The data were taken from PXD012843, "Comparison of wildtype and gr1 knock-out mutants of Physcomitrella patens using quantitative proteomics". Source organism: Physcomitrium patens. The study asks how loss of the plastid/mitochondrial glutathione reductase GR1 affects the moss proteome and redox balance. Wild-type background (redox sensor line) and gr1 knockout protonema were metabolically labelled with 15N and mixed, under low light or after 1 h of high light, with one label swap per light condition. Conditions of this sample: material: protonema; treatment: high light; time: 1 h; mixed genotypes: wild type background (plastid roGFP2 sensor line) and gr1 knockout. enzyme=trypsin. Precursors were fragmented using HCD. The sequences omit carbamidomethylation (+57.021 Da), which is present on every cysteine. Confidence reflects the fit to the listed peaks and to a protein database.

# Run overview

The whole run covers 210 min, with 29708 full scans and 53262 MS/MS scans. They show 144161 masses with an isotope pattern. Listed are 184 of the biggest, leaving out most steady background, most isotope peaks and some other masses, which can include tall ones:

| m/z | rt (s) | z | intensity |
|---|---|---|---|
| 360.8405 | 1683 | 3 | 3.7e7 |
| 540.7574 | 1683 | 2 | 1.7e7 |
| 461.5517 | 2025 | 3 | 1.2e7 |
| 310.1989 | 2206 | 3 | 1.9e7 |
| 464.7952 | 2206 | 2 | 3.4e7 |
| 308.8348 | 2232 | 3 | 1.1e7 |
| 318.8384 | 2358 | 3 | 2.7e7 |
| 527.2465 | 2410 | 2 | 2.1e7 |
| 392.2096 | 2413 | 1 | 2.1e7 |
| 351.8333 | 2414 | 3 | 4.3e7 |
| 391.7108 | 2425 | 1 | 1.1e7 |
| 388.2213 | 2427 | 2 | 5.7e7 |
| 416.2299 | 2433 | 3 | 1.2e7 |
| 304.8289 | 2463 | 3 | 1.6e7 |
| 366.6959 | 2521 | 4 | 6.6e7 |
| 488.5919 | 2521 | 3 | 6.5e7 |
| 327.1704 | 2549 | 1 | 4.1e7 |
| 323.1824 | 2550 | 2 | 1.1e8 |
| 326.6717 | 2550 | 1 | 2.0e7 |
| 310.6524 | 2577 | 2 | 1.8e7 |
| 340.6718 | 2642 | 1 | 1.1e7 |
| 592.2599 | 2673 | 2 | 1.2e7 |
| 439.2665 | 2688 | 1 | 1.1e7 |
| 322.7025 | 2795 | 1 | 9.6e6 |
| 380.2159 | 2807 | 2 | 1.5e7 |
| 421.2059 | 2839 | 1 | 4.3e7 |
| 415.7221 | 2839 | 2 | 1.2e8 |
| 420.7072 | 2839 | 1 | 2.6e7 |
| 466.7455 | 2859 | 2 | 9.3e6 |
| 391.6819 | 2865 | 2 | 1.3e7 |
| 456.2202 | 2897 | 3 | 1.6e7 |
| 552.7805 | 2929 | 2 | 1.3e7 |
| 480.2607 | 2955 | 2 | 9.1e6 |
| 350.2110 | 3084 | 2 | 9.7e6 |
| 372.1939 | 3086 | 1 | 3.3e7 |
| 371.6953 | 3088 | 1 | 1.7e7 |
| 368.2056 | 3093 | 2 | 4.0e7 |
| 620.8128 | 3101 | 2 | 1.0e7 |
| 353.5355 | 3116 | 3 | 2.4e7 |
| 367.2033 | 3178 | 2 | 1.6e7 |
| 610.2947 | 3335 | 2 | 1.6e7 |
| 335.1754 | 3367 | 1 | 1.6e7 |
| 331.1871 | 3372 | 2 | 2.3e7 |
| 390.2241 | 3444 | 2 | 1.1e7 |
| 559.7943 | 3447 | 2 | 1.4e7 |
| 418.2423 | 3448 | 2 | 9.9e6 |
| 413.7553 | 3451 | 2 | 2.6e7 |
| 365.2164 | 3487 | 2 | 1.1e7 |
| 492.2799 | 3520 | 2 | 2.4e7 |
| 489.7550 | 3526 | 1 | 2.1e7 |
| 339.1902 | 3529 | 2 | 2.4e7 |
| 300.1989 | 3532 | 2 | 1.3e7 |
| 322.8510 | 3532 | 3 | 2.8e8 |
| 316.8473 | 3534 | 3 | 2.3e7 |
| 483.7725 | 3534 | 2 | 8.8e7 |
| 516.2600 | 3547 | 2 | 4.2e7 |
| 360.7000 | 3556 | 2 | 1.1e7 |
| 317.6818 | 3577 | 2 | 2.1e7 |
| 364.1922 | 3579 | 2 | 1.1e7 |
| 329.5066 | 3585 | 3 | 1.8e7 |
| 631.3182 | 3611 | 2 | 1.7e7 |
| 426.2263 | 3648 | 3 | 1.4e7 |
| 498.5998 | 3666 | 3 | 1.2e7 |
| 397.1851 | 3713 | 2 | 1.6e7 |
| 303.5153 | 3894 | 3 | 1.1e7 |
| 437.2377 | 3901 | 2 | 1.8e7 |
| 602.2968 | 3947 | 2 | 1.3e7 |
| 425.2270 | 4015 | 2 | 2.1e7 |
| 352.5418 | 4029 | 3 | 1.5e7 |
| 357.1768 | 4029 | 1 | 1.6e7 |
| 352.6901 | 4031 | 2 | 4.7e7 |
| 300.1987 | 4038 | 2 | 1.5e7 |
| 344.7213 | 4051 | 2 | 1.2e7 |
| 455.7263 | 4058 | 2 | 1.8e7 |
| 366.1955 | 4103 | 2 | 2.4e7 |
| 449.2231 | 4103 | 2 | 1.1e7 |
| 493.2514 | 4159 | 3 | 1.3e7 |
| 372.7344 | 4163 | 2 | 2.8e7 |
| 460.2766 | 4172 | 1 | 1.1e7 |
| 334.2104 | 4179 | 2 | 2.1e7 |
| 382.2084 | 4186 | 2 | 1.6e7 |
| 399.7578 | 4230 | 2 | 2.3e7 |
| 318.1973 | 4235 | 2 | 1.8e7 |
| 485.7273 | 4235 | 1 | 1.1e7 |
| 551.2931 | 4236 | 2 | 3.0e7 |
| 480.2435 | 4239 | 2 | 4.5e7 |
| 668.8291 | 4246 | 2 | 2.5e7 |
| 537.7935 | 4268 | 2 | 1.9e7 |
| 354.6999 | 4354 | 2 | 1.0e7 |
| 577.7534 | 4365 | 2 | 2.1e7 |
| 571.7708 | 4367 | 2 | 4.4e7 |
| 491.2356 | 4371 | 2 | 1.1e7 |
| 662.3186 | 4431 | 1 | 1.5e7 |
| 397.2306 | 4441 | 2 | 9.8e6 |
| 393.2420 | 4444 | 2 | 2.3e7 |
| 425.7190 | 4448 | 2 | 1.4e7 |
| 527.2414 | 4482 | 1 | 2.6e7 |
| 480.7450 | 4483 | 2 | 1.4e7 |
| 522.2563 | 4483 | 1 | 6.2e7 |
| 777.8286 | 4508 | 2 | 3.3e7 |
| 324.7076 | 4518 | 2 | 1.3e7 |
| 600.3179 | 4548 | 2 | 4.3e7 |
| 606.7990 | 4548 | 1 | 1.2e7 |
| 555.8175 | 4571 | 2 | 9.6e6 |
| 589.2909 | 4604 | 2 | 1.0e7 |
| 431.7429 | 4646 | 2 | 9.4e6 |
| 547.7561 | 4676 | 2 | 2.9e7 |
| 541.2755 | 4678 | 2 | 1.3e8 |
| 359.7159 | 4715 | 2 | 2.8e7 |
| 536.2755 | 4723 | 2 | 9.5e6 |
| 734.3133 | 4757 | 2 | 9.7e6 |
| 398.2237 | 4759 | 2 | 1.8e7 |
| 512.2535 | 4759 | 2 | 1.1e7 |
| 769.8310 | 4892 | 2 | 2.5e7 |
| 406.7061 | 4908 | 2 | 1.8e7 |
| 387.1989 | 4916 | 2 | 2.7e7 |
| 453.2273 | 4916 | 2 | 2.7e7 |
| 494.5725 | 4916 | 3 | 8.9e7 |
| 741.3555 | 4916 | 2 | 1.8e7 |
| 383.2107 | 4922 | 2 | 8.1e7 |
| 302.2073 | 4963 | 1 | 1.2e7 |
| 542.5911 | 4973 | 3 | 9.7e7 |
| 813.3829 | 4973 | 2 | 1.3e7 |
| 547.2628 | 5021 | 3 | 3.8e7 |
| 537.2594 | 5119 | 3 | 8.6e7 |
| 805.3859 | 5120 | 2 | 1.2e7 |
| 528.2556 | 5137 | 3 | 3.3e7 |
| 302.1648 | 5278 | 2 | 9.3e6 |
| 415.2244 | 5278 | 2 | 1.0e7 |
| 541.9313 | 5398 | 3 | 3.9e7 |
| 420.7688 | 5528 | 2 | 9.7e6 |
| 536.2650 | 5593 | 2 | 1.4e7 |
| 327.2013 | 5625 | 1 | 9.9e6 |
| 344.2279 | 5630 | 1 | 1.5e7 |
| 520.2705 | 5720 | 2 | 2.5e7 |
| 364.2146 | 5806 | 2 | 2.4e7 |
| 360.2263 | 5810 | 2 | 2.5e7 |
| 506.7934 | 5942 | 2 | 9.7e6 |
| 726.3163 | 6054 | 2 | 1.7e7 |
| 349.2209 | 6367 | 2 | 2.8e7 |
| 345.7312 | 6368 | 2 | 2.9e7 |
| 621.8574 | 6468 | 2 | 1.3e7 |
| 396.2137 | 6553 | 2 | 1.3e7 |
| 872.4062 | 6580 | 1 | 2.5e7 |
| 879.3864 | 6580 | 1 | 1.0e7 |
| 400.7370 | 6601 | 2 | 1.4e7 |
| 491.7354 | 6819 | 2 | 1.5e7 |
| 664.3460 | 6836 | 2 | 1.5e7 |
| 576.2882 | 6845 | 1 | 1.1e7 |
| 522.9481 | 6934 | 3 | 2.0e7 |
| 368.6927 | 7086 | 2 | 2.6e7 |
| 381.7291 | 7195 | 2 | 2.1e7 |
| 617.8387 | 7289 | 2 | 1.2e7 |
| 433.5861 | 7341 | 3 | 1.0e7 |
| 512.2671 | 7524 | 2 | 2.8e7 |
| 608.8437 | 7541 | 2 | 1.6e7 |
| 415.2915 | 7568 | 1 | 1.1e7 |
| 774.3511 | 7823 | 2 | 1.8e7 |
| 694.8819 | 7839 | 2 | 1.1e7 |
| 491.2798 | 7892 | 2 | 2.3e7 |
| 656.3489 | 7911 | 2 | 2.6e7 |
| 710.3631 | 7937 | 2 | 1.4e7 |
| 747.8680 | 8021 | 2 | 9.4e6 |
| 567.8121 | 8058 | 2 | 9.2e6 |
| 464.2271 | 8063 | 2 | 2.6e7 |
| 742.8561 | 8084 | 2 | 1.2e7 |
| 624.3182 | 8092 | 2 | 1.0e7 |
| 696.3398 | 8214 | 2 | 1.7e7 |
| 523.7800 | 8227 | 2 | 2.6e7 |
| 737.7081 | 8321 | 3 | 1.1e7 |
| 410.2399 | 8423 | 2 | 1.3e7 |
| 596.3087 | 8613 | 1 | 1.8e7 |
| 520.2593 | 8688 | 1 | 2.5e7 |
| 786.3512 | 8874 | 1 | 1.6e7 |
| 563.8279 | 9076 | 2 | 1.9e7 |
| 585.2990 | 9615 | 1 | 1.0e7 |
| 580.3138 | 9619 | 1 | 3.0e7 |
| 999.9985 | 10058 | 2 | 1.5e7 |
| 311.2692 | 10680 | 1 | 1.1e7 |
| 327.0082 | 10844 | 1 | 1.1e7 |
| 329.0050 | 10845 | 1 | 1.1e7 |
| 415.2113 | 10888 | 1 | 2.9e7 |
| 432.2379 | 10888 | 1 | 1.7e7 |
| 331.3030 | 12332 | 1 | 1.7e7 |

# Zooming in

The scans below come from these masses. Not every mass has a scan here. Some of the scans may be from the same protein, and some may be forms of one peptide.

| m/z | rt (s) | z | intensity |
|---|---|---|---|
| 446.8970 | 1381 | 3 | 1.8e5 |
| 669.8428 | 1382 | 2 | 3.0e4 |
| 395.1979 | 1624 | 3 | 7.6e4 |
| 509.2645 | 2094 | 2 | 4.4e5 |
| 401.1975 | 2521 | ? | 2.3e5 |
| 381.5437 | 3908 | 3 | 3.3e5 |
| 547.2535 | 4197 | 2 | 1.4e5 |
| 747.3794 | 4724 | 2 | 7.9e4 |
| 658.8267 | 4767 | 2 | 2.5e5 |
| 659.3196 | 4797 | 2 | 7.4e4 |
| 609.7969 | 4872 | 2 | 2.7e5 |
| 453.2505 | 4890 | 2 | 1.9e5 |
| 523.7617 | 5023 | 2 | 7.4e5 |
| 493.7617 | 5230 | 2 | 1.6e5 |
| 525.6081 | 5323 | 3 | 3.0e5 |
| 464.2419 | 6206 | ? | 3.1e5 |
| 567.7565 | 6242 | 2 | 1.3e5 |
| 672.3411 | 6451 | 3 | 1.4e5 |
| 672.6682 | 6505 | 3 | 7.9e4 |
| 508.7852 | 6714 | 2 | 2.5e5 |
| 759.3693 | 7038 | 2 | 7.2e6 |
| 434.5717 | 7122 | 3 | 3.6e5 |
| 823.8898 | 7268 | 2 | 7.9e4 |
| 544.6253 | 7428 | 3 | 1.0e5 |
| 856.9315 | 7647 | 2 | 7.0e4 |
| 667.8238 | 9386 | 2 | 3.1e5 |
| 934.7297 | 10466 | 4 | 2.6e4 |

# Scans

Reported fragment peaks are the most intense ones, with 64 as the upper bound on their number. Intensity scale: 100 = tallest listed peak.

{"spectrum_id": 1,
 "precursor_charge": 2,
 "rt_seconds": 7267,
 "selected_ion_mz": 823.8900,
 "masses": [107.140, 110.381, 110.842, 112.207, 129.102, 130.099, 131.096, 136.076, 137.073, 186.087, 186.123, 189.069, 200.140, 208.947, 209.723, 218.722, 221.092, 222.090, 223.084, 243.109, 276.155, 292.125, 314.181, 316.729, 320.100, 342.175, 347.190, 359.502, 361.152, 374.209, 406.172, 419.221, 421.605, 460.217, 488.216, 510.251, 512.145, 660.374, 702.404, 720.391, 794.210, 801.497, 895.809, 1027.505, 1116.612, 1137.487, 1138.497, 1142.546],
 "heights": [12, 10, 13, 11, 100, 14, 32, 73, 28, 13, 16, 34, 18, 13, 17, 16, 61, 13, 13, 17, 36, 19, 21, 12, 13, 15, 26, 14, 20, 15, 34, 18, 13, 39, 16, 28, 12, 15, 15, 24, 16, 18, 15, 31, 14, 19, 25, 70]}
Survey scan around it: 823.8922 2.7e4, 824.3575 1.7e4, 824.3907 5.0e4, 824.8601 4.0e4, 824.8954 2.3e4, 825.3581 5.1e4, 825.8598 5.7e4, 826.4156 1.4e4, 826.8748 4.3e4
Suggested sequence: YGANVDGYSPIYAKE (confidence 99%)
Protein: a variant or close relative of Photosystem II 10 kDa polypeptide, chloroplastic (LOC112282976, A9S1D9)
Peaks accounted for: 136.08 immonium Y; 221.09 b2; 243.11 internal GAN; 276.16 y2; 292.13 b3; 342.18 internal GANV; 347.19 y3; 374.21 internal PIY; 406.17 b4; 488.22 b5-NH3; 510.25 y4; 720.39 y6; 1027.51 y9; 1142.55 y10

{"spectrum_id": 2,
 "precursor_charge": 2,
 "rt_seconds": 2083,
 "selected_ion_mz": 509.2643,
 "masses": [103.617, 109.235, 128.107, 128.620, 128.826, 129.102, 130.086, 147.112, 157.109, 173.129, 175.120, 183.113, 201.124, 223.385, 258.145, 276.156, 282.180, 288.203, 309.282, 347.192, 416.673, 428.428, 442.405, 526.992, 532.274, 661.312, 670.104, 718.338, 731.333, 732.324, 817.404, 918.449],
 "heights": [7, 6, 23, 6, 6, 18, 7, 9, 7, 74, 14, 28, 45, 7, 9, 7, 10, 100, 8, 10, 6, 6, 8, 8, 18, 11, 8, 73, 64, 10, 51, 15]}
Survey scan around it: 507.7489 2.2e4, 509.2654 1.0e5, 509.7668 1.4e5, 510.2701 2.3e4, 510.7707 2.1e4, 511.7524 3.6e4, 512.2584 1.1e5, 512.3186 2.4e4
Suggested sequence: VTVGEGQAEK (confidence 99%)
Protein: a variant or close relative of Glycine cleavage system P protein (LOC112293875, A9RLL8)
Peaks accounted for: 129.10 y1-H2O; 130.09 y1-NH3; 147.11 y1; 173.13 a2; 183.11 b2-H2O; 201.12 b2; 258.15 y2-H2O; 276.16 y2; 282.18 b3-H2O; 347.19 y3; 532.27 y5; 661.31 y6; 718.34 y7; 817.40 y8; 918.45 y9

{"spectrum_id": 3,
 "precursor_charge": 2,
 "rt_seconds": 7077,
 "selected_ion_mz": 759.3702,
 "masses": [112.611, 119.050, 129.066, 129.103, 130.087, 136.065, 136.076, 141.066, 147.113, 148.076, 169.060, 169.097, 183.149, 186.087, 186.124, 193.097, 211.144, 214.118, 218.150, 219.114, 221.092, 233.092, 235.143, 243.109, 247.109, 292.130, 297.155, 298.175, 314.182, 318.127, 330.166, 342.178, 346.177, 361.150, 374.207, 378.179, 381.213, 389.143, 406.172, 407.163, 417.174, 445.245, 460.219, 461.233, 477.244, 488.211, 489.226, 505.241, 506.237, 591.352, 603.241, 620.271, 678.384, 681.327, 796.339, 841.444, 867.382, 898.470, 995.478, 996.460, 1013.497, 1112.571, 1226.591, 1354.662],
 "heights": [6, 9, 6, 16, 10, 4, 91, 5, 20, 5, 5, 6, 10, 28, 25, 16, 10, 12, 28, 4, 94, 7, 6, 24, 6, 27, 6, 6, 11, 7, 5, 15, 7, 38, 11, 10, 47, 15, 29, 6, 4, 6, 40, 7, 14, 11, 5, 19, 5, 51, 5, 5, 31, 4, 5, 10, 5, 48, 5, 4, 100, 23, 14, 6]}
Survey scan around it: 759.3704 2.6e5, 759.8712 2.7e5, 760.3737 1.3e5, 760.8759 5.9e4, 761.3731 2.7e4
Against scan 1, this peptide measures about 129.04 Da lighter. Shared peaks include scan 1's b2, b3 and b4. Moved by the same mass: scan 1's y2 to 147.11 (y1 here), y3 to 218.15 (y2 here), y4 to 381.21 (y3 here), y6 to 591.35 (y5 here), y9 to 898.47 (y8 here).
Suggested sequence: YGANVDGYSPIYAK (confidence 99%)
Protein: Photosystem II 10 kDa polypeptide, chloroplastic (LOC112282976, A9S1D9)
Peaks accounted for: 129.07 internal GA; 129.10 y1-H2O; 130.09 y1-NH3; 136.08 immonium Y; 147.11 y1; 183.15 internal PI-CO; 186.09 internal AN; 186.12 internal NV-CO; 193.10 a2; 211.14 internal PI; 214.12 internal NV; 218.15 y2; 221.09 b2; 243.11 internal GAN; 292.13 b3; 298.18 internal SPI; 342.18 internal GANV; 374.21 internal PIY; 378.18 a4; 381.21 y3; 389.14 b4-NH3; 406.17 b4; 445.25 internal PIYA; 477.24 a5; 488.21 b5-NH3; 505.24 b5; 591.35 y5; 603.24 b6-NH3; 620.27 b6; 678.38 y6; 841.44 y7; 898.47 y8; 995.48 y9-H2O; 996.46 y9-NH3; 1013.50 y9; 1112.57 y10; 1226.59 y11; 1354.66 y13

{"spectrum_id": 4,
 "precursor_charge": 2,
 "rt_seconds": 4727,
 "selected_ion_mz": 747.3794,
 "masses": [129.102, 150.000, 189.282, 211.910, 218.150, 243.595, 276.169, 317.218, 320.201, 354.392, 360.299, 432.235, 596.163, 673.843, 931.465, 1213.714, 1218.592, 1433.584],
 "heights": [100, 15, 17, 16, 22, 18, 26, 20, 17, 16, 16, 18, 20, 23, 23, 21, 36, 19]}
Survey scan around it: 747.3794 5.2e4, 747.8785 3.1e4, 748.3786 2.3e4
Suggested sequence: FKDTAGIEAEDVAK (confidence 90%)
Protein: a variant or close relative of Glycine cleavage system P protein (LOC112293875, A9RLL8)
Peaks accounted for: 129.10 y1-H2O; 218.15 y2; 276.17 b2; 317.22 y3; 673.84 y13^2; 931.47 y9; 1218.59 y12

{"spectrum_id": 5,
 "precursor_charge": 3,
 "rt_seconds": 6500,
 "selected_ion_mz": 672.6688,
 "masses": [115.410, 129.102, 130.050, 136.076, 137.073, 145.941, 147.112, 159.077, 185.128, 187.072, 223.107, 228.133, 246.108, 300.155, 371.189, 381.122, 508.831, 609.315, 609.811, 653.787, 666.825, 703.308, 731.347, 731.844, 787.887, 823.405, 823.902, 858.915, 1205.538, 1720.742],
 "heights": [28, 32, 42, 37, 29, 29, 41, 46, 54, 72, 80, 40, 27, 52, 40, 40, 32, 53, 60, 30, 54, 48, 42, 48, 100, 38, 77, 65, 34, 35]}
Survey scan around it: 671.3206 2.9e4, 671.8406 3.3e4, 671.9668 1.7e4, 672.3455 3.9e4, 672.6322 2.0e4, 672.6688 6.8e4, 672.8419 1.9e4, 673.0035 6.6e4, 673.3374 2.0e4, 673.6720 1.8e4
Suggested sequence: GEIAAIEN[Deamidated]GEASREDNVLK (confidence 85%) or GEIAAIENGEASREDN[Deamidated]VLK (confidence 5%)
Too few site-determining ions to place the modification firmly.
Protein: a variant or close relative of Glycine cleavage system P protein (LOC112293875, A9RLL8)
Peaks accounted for (top candidate): 129.10 y1-H2O; 147.11 y1; 159.08 a2; 185.13 internal IA; 187.07 b2; 300.16 b3; 371.19 b4; 609.32 y11^2; 609.81 y11^2 isotope; 666.83 y12^2; 731.35 y13^2; 731.84 y13^2 isotope; 787.89 y14^2; 823.41 y15^2; 858.92 y16^2

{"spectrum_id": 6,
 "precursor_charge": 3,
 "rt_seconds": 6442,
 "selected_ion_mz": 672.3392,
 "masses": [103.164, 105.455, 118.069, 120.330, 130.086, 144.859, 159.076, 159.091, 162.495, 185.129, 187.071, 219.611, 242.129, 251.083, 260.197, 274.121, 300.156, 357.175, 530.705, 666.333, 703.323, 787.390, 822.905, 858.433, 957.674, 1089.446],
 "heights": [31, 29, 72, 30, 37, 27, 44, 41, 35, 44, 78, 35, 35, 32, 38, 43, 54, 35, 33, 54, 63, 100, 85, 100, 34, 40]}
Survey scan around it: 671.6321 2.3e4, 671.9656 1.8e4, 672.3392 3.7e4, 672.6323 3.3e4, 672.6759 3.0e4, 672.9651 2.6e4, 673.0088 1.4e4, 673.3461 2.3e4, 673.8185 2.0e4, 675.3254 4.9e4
Relative to scan 5, this peptide measures about 0.99 Da lighter. Recurring here: scan 5's b2 and b3. Shifted by that mass, divided by the ion's charge: that scan's y12^2 to 666.33, y14^2 to 787.39, y16^2 to 858.43.
Suggested sequence: GEIAAIENGEASREDNVLK (confidence 90%)
Protein: a variant or close relative of Glycine cleavage system P protein (LOC112293875, A9RLL8)
Peaks accounted for: 130.09 y1-NH3; 159.08 a2; 185.13 internal IA; 187.07 b2; 260.20 y2; 300.16 b3; 357.18 internal IEN; 666.33 y12^2; 787.39 y14^2; 858.43 y16^2

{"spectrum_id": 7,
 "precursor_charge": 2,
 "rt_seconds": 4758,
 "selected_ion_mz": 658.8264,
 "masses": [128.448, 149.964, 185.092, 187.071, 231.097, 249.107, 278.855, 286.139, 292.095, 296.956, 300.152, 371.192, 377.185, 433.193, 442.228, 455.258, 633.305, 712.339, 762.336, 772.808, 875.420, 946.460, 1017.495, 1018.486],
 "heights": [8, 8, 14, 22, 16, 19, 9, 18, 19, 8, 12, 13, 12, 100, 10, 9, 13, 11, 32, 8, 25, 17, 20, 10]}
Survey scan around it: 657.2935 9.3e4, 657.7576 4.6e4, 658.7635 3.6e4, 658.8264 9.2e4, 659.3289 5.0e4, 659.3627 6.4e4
Compared with scan 5, this peptide measures about 699.35 Da lighter. Shared peaks include scan 5's b2, b3 and b4.
Suggested sequence: GEIAAIENGEASR (confidence 99%)
Protein: a variant or close relative of Glycine cleavage system P protein (LOC112293875, A9RLL8)
Peaks accounted for: 187.07 b2; 300.15 b3; 371.19 b4; 442.23 b5; 762.34 y7; 875.42 y8; 946.46 y9; 1017.50 y10

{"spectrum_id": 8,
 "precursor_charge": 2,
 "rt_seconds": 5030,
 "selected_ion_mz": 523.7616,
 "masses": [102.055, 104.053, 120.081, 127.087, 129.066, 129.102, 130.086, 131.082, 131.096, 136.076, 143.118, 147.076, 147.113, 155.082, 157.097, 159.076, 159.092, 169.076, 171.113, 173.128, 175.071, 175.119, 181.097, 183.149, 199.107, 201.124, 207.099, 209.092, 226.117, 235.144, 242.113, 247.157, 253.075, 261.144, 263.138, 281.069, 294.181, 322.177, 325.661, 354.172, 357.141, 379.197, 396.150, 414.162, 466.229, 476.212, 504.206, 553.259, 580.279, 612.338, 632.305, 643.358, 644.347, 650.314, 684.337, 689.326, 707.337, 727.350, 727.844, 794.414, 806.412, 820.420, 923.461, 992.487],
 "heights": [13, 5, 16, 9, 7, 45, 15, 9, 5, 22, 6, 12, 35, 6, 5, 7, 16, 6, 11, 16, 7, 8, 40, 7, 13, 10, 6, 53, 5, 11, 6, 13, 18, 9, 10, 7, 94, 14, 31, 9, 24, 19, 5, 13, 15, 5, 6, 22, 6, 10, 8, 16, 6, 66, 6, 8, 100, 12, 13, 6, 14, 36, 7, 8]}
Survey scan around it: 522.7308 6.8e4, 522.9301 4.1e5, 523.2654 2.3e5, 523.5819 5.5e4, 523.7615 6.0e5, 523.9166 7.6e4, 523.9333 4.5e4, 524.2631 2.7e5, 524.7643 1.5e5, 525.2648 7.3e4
Suggested sequence: EPLGPSGDFK (confidence 99%)
Protein: Photosystem II 10 kDa polypeptide, chloroplastic (LOC112282976, A9S1D9)
Peaks accounted for: 102.06 a1; 120.08 immonium F; 127.09 internal GP-CO; 129.10 y1-H2O; 130.09 y1-NH3; 143.12 internal LG-CO; 147.11 y1; 155.08 internal GP; 171.11 internal LG; 199.11 a2; 209.09 b2-H2O; 242.11 internal GPS; 294.18 y2; 322.18 b3-H2O; 325.66 y6^2; 354.17 y7^2; 357.14 internal PSGD; 379.20 b4-H2O; 466.23 y4; 504.21 internal PSGDF; 553.26 y5; 632.31 y6-H2O; 650.31 y6; 689.33 y7-H2O; 707.34 y7; 820.42 y8

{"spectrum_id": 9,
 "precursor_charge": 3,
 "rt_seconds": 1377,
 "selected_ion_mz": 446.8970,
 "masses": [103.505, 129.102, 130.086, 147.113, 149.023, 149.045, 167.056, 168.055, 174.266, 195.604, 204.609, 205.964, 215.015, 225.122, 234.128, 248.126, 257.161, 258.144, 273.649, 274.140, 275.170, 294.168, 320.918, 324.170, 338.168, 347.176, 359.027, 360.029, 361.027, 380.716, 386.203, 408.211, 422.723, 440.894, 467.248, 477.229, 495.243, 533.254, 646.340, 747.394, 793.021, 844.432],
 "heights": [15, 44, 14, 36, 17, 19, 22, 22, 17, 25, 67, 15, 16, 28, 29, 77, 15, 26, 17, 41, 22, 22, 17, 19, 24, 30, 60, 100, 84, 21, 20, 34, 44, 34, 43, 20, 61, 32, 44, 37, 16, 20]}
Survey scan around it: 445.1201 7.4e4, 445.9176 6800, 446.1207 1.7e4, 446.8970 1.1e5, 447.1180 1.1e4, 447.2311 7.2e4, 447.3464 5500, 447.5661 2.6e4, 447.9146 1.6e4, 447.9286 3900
Suggested sequence: RHNSPTLEEQK (confidence 99%)
Protein: a variant or close relative of Glycine cleavage system P protein (LOC112293875, A9RLL8)
Peaks accounted for: 129.10 y1-H2O; 130.09 y1-NH3; 147.11 y1; 195.60 b3-H2O^2; 204.61 b3^2; 248.13 b4^2; 257.16 y2-H2O; 258.14 y2-NH3; 275.17 y2; 294.17 b2; 338.17 b6-H2O^2; 347.18 b6^2; 386.20 y3-H2O; 408.21 b3; 422.72 y7^2; 440.89 precursor-H2O^3; 467.25 a4; 477.23 b4-H2O; 495.24 b4; 533.25 y4; 646.34 y5; 747.39 y6; 844.43 y7

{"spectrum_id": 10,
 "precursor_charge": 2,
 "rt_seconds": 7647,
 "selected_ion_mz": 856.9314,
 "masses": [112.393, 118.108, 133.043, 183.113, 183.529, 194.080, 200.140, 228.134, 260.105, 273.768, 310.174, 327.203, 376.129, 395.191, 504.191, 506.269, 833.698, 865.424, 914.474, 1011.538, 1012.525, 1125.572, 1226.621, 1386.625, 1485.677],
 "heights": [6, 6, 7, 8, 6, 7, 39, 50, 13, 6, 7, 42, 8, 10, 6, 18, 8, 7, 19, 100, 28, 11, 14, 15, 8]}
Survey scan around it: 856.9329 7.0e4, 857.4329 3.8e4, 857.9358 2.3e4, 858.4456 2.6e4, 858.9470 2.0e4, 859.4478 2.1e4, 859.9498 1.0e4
Suggested sequence: NLVCTNPPAELVEEK (confidence 90%)
Protein: a variant or close relative of Glycine cleavage system P protein (LOC112293875, A9RLL8)
Peaks accounted for: 133.04 immonium C(cam); 200.14 a2; 228.13 b2; 260.11 internal VC; 310.17 b3-NH3; 327.20 b3; 376.13 internal CTN; 395.19 internal PPAE; 506.27 y9^2; 914.47 y8; 1011.54 y9; 1125.57 y10; 1226.62 y11

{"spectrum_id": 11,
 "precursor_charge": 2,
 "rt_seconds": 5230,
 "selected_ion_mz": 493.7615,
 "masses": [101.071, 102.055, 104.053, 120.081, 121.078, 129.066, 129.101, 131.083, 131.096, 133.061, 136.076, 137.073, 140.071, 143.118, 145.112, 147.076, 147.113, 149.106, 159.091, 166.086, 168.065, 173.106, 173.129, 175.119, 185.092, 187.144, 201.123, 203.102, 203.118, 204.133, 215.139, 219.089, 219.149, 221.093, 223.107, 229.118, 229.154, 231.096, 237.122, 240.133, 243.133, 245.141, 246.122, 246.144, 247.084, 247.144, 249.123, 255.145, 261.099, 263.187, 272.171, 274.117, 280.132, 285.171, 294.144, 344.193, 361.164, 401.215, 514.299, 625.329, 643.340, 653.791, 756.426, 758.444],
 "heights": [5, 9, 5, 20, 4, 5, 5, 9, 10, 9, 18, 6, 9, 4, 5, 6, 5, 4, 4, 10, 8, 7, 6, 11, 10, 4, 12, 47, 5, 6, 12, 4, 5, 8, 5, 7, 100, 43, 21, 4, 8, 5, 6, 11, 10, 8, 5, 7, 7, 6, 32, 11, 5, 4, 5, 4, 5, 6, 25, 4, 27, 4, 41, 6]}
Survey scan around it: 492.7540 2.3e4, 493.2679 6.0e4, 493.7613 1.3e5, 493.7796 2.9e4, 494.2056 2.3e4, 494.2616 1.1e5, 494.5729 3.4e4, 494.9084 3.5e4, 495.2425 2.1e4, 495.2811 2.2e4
Suggested sequence: TELELEPR (confidence 99%)
Protein: Dolichyl-diphosphooligosaccharide--protein glycosyltransferase subunit 1 (LOC112273312, A0A2K1IVF1)
Peaks accounted for: 102.06 immonium E; 175.12 y1; 203.10 a2; 231.10 b2; 255.15 y2-NH3; 272.17 y2; 401.22 y3; 514.30 y4; 625.33 y5-H2O; 643.34 y5; 756.43 y6

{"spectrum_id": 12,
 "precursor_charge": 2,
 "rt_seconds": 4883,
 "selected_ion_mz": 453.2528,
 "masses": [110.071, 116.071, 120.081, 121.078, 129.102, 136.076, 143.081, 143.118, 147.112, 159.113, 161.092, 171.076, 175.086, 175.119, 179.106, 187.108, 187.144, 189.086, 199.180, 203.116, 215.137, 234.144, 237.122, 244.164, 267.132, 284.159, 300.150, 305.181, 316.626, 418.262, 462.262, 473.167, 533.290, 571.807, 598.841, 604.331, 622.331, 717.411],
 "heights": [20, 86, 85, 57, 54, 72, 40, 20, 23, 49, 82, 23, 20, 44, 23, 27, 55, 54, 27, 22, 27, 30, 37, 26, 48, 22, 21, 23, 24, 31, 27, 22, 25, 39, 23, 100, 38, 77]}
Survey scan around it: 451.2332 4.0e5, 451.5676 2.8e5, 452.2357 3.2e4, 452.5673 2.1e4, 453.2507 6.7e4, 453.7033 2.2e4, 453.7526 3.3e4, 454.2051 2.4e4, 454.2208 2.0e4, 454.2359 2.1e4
Suggested sequence: STLADLASK (confidence 99%)
Protein: Peptidyl-prolyl cis-trans isomerase (LOC112273307, A9TJ01)
Peaks accounted for: 129.10 y1-H2O; 147.11 y1; 161.09 a2; 171.08 b2-H2O; 189.09 b2; 234.14 y2; 284.16 b3-H2O; 305.18 y3; 418.26 y4; 533.29 y5; 604.33 y6; 717.41 y7

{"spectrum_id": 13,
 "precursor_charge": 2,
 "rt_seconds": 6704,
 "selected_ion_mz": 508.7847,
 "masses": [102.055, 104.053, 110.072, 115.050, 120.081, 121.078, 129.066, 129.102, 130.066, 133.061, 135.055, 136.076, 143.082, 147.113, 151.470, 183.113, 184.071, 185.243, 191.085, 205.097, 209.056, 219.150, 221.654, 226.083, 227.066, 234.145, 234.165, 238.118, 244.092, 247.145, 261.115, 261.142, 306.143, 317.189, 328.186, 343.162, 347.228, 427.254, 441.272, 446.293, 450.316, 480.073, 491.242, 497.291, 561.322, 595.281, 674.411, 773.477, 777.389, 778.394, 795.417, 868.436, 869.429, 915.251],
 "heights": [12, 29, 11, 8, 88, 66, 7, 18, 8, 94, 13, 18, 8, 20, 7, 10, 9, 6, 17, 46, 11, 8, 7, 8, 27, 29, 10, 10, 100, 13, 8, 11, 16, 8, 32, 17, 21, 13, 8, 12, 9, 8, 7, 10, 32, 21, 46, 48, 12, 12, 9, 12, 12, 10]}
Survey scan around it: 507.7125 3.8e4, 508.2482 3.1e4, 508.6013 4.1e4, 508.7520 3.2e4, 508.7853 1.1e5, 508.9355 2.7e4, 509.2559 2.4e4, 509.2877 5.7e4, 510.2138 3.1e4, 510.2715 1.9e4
Suggested sequence: DQVIDVISK (confidence 99%)
Protein: Dolichyl-diphosphooligosaccharide--protein glycosyltransferase subunit 1 (LOC112273312, A0A2K1IVF1)
Peaks accounted for: 129.10 y1-H2O; 147.11 y1; 226.08 b2-H2O; 227.07 b2-NH3; 234.15 y2; 244.09 b2; 328.19 internal VID; 343.16 b3; 347.23 y3; 427.25 internal VIDV; 441.27 internal IDVI; 446.29 y4; 561.32 y5; 674.41 y6; 773.48 y7

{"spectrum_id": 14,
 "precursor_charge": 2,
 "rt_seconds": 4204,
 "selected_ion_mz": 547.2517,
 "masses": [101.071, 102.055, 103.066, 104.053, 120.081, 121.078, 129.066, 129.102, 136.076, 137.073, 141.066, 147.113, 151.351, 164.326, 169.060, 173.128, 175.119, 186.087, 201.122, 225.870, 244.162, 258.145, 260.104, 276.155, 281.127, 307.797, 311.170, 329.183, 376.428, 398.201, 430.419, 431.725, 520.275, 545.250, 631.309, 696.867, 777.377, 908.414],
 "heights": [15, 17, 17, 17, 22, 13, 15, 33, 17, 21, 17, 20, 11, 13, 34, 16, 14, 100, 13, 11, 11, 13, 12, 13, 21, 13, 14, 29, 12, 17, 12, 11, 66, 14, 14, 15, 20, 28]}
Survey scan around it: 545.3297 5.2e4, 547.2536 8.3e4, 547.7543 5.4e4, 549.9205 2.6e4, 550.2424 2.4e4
Suggested sequence: GQMQEPFEK (confidence 90%)
Protein: Peptidyl-prolyl cis-trans isomerase (LOC112273307, A9TJ01)
Peaks accounted for: 101.07 immonium Q; 102.06 immonium E; 104.05 immonium M; 120.08 immonium F; 129.10 y1-H2O; 147.11 y1; 169.06 b2-NH3; 186.09 b2; 258.15 y2-H2O; 260.10 internal QM; 276.16 y2; 520.28 y4; 631.31 y5-H2O; 777.38 y6; 908.41 y7

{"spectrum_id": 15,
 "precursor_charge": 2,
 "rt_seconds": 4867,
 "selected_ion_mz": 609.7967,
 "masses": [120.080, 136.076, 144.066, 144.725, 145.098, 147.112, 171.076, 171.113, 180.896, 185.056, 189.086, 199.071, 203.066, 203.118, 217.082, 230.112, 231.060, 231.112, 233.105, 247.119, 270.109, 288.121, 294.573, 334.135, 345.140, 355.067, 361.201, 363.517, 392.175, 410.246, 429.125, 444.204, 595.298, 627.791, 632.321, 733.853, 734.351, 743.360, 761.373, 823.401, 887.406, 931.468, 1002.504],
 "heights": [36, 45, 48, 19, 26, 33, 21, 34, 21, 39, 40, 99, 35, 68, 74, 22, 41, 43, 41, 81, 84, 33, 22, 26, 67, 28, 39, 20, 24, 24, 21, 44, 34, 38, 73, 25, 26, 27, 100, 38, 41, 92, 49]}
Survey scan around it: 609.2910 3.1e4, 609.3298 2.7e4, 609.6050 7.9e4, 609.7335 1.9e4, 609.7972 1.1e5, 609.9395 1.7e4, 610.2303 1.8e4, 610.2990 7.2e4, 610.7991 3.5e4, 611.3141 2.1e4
Suggested sequence: DTAGIEAEDVAK (confidence 99%)
Protein: a variant or close relative of Glycine cleavage system P protein (LOC112293875, A9RLL8)
Peaks accounted for: 147.11 y1; 171.11 internal GI; 189.09 a2; 199.07 b2-H2O; 217.08 b2; 230.11 internal TAG; 270.11 b3-H2O; 288.12 b3; 345.14 b4; 632.32 y6; 743.36 y7-H2O; 761.37 y7; 931.47 y9; 1002.50 y10

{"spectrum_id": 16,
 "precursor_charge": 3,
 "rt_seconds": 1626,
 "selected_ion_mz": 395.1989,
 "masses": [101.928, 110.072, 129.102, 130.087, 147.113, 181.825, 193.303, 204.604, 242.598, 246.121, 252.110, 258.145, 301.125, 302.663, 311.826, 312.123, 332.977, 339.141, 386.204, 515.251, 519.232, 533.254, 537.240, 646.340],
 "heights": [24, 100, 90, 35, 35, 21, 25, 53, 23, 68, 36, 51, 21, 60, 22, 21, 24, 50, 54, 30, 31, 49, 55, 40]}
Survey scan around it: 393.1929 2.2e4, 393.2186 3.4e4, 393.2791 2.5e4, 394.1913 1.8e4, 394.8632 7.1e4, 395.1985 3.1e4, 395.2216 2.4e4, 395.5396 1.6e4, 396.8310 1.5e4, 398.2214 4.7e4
Suggested sequence: HNSPTLEEQK via the M+1 peak (confidence 99%)
Protein: a variant or close relative of Glycine cleavage system P protein (LOC112293875, A9RLL8)
Peaks accounted for: 110.07 immonium H; 129.10 y1-H2O; 130.09 y1-NH3; 147.11 y1; 252.11 b2; 258.15 y2-NH3; 339.14 b3; 386.20 y3-H2O; 515.25 y4-H2O; 519.23 b5-H2O; 533.25 y4; 537.24 b5; 646.34 y5

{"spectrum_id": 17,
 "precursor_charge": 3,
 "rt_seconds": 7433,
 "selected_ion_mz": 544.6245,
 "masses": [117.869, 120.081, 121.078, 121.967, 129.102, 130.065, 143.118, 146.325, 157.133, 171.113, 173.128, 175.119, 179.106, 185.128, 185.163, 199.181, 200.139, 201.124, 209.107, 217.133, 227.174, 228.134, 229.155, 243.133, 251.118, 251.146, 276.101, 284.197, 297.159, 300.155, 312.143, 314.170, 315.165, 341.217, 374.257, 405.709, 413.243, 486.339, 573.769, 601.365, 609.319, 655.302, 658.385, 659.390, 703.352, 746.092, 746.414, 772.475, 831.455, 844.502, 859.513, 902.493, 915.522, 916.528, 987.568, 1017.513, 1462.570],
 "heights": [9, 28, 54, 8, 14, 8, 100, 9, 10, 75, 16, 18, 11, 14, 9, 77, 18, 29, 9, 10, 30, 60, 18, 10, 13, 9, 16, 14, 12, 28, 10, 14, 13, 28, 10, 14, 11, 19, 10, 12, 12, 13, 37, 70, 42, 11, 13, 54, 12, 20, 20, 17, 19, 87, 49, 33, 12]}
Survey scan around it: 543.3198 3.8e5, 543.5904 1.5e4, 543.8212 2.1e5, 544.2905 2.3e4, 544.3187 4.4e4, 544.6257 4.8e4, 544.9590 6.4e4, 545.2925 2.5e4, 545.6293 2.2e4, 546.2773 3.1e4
Suggested sequence: IIGMSIDATGKPCLR (confidence 99%)
Protein: Glycine cleavage system P protein (LOC112293875, A9RLL8)
Peaks accounted for: 175.12 y1; 199.18 a2; 227.17 b2; 284.20 b3; 609.32 y11^2; 703.35 y13^2; 831.46 y7; 902.49 y8; 1017.51 y9
Apparently also in the isolation window: VAGSLGDLVVR, 2+, precursor 543.32. Ions: 171.11 b2; 228.13 b3; 315.17 b4; 486.34 y4; 601.37 y5; 658.39 y6; 915.52 y9

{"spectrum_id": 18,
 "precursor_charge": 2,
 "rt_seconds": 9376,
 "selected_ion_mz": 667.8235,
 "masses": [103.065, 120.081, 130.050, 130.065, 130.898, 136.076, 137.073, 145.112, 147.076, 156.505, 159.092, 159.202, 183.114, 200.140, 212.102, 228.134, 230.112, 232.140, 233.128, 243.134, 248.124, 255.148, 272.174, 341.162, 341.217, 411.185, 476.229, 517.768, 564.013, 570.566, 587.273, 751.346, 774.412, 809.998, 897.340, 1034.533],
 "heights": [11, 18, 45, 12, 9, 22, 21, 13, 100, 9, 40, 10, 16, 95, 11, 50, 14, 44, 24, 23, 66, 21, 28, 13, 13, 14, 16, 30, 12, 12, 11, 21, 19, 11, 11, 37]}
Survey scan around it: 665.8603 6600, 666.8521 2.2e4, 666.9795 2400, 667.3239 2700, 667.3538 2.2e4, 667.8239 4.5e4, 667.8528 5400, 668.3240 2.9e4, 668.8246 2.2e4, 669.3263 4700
Suggested sequence: NILENPGWYTQ (confidence 99%)
Protein: Glycine cleavage system P protein (LOC112293875, A9RLL8)
Peaks accounted for: 130.05 y1-NH3; 136.08 immonium Y; 147.08 y1; 159.09 immonium W; 200.14 a2; 212.10 internal NP; 228.13 b2; 230.11 y2-H2O; 243.13 internal LE; 248.12 y2; 341.16 internal PGW; 341.22 b3; 411.19 y3; 751.35 y6

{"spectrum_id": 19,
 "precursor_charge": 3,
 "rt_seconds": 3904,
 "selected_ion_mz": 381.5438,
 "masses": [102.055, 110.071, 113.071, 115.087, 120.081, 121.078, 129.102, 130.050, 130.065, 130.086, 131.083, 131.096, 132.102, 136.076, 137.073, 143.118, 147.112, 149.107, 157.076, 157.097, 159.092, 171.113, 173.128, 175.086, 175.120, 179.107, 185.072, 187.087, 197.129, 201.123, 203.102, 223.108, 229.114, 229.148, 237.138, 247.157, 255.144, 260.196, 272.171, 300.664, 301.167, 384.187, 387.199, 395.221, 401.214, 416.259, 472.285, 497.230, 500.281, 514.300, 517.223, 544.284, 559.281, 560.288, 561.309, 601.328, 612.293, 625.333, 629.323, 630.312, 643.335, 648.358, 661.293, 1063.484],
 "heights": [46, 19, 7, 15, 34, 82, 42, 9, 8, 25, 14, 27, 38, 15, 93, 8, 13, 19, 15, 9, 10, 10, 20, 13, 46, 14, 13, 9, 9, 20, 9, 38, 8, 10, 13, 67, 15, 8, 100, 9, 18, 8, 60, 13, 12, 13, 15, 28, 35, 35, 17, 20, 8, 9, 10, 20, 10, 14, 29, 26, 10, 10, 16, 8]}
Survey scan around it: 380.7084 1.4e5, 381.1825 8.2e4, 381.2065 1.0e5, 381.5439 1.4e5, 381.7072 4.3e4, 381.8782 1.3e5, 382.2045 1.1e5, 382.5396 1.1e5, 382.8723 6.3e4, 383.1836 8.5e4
Against scan 11, this peptide measures about 156.10 Da heavier. The peaks in common include scan 11's y1, y2, y3, y4 and y5. Shifted by that mass: scan 11's b2 to 387.20 (b3 here).
Suggested sequence: RTELELEPR (confidence 99%)
Protein: Dolichyl-diphosphooligosaccharide--protein glycosyltransferase subunit 1 (LOC112273312, A0A2K1IVF1)
Peaks accounted for: 102.06 immonium E; 175.12 y1; 255.14 y2-NH3; 272.17 y2; 384.19 y3-NH3; 387.20 b3; 401.21 y3; 472.29 a4; 500.28 b4; 514.30 y4; 601.33 a5; 612.29 b5-NH3; 625.33 y5-H2O; 629.32 b5; 643.34 y5

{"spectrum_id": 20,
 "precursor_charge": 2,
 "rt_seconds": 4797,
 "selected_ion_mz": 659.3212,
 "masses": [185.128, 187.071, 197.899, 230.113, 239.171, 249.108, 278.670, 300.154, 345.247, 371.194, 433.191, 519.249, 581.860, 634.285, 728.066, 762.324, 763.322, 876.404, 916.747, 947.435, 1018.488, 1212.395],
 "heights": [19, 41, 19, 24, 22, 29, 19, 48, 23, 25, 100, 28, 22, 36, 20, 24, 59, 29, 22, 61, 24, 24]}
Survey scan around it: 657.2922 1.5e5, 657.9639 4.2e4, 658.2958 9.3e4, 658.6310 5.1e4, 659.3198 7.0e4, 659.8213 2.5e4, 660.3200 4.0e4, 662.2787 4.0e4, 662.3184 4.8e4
Relative to scan 7, this peptide measures about 0.99 Da heavier. The peaks in common include that scan's b2, b3 and b4. Shifted by that mass: scan 7's y7 to 763.32, y8 to 876.40, y9 to 947.44, y10 to 1018.49.
Suggested sequence: GEIAAIEN[Deamidated]GEASR (confidence 98%)
Protein: a variant or close relative of Glycine cleavage system P protein (LOC112293875, A9RLL8)
Peaks accounted for: 185.13 internal IA; 187.07 b2; 300.15 b3; 371.19 b4; 519.25 y5; 634.29 y6; 763.32 y7; 876.40 y8; 947.44 y9; 1018.49 y10

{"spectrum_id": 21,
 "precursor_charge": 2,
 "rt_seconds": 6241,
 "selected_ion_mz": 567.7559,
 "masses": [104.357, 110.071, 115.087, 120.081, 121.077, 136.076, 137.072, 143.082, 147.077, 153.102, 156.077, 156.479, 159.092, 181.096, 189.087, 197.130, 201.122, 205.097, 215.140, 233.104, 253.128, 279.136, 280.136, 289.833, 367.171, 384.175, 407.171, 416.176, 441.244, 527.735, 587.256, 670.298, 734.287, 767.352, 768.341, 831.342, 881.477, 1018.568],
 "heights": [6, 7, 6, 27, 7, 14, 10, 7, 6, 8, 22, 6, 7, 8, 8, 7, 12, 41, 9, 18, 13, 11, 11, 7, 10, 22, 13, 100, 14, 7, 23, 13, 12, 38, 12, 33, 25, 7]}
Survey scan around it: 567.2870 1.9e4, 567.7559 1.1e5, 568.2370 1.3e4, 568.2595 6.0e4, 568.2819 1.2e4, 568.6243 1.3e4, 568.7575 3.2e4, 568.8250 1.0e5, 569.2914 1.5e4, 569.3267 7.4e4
Suggested sequence: FGVPM[Oxidation]GYGGPH (confidence 99%)
Protein: Glycine cleavage system P protein (LOC112293875, A9RLL8)
Peaks accounted for: 110.07 immonium H; 120.08 immonium F; 136.08 immonium Y; 156.08 y1; 197.13 internal VP; 205.10 b2; 253.13 y2; 367.17 y4; 384.18 y8-CH4SO^2; 416.18 y8^2; 587.26 y6; 670.30 y7-CH4SO; 734.29 y7; 768.34 b7; 831.34 y8

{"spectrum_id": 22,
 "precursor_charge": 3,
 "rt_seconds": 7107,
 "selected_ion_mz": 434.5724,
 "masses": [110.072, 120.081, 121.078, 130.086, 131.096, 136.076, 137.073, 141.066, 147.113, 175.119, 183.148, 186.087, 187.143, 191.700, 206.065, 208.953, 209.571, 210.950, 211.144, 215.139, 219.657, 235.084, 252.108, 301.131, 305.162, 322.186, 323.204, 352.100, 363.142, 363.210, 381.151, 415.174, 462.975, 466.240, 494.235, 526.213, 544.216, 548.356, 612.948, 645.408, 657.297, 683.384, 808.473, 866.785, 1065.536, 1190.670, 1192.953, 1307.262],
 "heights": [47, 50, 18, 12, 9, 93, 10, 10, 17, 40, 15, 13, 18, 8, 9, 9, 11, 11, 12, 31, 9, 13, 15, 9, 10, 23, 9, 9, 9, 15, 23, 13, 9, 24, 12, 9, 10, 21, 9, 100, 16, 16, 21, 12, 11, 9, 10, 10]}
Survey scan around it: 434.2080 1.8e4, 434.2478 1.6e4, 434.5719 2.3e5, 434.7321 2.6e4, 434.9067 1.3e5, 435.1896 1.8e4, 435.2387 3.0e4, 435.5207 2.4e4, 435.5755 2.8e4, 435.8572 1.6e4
Suggested sequence: LENHYPILFR (confidence 90%)
Protein: a variant or close relative of Glycine cleavage system P protein (LOC112293875, A9RLL8)
Peaks accounted for: 110.07 immonium H; 120.08 immonium F; 136.08 immonium Y; 175.12 y1; 183.15 internal PI-CO; 211.14 internal PI; 215.14 a2; 252.11 internal NH; 301.13 internal HY; 305.16 y2-NH3; 322.19 y2; 323.20 y5^2; 363.14 internal ENH-H2O; 381.15 internal ENH; 415.17 internal NHY; 466.24 a4; 494.24 b4; 544.22 internal ENHY; 548.36 y4; 645.41 y5; 657.30 b5; 808.47 y6

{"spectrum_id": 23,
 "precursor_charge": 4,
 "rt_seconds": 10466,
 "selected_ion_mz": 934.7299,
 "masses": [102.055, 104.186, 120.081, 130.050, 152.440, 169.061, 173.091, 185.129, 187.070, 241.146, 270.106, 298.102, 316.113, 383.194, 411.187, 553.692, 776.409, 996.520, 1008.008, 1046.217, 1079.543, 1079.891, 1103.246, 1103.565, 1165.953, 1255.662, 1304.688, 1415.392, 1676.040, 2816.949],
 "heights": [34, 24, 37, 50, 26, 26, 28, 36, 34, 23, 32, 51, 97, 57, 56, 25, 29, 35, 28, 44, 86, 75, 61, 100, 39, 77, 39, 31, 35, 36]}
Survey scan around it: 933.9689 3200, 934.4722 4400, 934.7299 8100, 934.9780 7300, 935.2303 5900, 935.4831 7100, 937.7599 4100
Suggested sequence: EGEIATFESYVALTHQLKPFPEEITQSDSQLVK via the M+1 peak (confidence 60%) or something unlisted (confidence 40%)
Protein: Dolichyl-diphosphooligosaccharide--protein glycosyltransferase subunit 1 (LOC112273312, A0A2K1IVF1), if the peptide is right
Peaks accounted for: 102.06 a1; 120.08 immonium F; 169.06 b2-H2O; 187.07 b2; 298.10 b3-H2O; 316.11 b3; 411.19 b4-H2O; 776.41 y7; 996.52 y26^3; 1103.57 y19-H2O^2; 1304.69 y23^2

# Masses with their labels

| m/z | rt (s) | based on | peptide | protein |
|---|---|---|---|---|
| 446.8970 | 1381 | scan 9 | RHNSPTLEEQK | a variant or close relative of Glycine cleavage system P protein (A9RLL8) |
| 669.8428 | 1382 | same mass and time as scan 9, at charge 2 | RHNSPTLEEQK | a variant or close relative of Glycine cleavage system P protein (A9RLL8) |
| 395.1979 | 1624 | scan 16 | HNSPTLEEQK via the M+1 peak | a variant or close relative of Glycine cleavage system P protein (A9RLL8) |
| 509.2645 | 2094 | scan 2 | VTVGEGQAEK | a variant or close relative of Glycine cleavage system P protein (A9RLL8) |
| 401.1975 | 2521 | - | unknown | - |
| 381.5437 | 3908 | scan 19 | RTELELEPR | Dolichyl-diphosphooligosaccharide--protein glycosyltransferase subunit 1 (A0A2K1IVF1) |
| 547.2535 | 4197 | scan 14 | GQMQEPFEK | Peptidyl-prolyl cis-trans isomerase (A9TJ01) |
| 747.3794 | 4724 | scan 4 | FKDTAGIEAEDVAK | a variant or close relative of Glycine cleavage system P protein (A9RLL8) |
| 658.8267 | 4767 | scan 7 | GEIAAIENGEASR | a variant or close relative of Glycine cleavage system P protein (A9RLL8) |
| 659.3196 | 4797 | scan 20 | GEIAAIEN[Deamidated]GEASR | a variant or close relative of Glycine cleavage system P protein (A9RLL8) |
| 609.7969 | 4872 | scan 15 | DTAGIEAEDVAK | a variant or close relative of Glycine cleavage system P protein (A9RLL8) |
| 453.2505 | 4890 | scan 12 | STLADLASK | Peptidyl-prolyl cis-trans isomerase (A9TJ01) |
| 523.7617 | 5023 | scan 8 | EPLGPSGDFK | Photosystem II 10 kDa polypeptide, chloroplastic (A9S1D9) |
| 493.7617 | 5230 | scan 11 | TELELEPR | Dolichyl-diphosphooligosaccharide--protein glycosyltransferase subunit 1 (A0A2K1IVF1) |
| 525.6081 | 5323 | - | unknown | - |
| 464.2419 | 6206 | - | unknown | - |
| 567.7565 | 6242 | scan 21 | FGVPM[Oxidation]GYGGPH | Glycine cleavage system P protein (A9RLL8) |
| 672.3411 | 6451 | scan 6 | GEIAAIENGEASREDNVLK | a variant or close relative of Glycine cleavage system P protein (A9RLL8) |
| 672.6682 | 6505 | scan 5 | GEIAAIEN[Deamidated]GEASREDNVLK (site uncertain) | a variant or close relative of Glycine cleavage system P protein (A9RLL8) |
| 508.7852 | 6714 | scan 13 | DQVIDVISK | Dolichyl-diphosphooligosaccharide--protein glycosyltransferase subunit 1 (A0A2K1IVF1) |
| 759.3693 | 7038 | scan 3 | YGANVDGYSPIYAK | Photosystem II 10 kDa polypeptide, chloroplastic (A9S1D9) |
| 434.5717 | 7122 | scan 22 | LENHYPILFR | a variant or close relative of Glycine cleavage system P protein (A9RLL8) |
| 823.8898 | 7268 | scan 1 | YGANVDGYSPIYAKE | a variant or close relative of Photosystem II 10 kDa polypeptide, chloroplastic (A9S1D9) |
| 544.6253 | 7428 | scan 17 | IIGMSIDATGKPCLR | Glycine cleavage system P protein (A9RLL8) |
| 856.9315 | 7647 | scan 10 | NLVCTNPPAELVEEK | a variant or close relative of Glycine cleavage system P protein (A9RLL8) |
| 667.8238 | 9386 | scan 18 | NILENPGWYTQ | Glycine cleavage system P protein (A9RLL8) |
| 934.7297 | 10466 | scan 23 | EGEIATFESYVALTHQLKPFPEEITQSDSQLVK via the M+1 peak (uncertain) | Dolichyl-diphosphooligosaccharide--protein glycosyltransferase subunit 1 (A0A2K1IVF1), if the peptide is right |

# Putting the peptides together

- Scans 1, 3 and 8: 3 peptides of Photosystem II 10 kDa polypeptide, chloroplastic (LOC112282976, A9S1D9) or of its close relatives.
- Scans 2, 4, 5, 6, 7, 9, 10, 15, 16, 17, 18, 20, 21 and 22: 12 peptides of Glycine cleavage system P protein (LOC112293875, A9RLL8) or of its close relatives.
- Scans 11, 13 and 19: 3 peptides of Dolichyl-diphosphooligosaccharide--protein glycosyltransferase subunit 1 (LOC112273312, A0A2K1IVF1). These scans cover residues 309-317 and 478-486 of its 626 residues. Scan 23 may belong here too.
- Scans 12 and 14: 2 peptides of Peptidyl-prolyl cis-trans isomerase (LOC112273307, A9TJ01). These scans cover residues 57-65 and 84-92 of its 119 residues.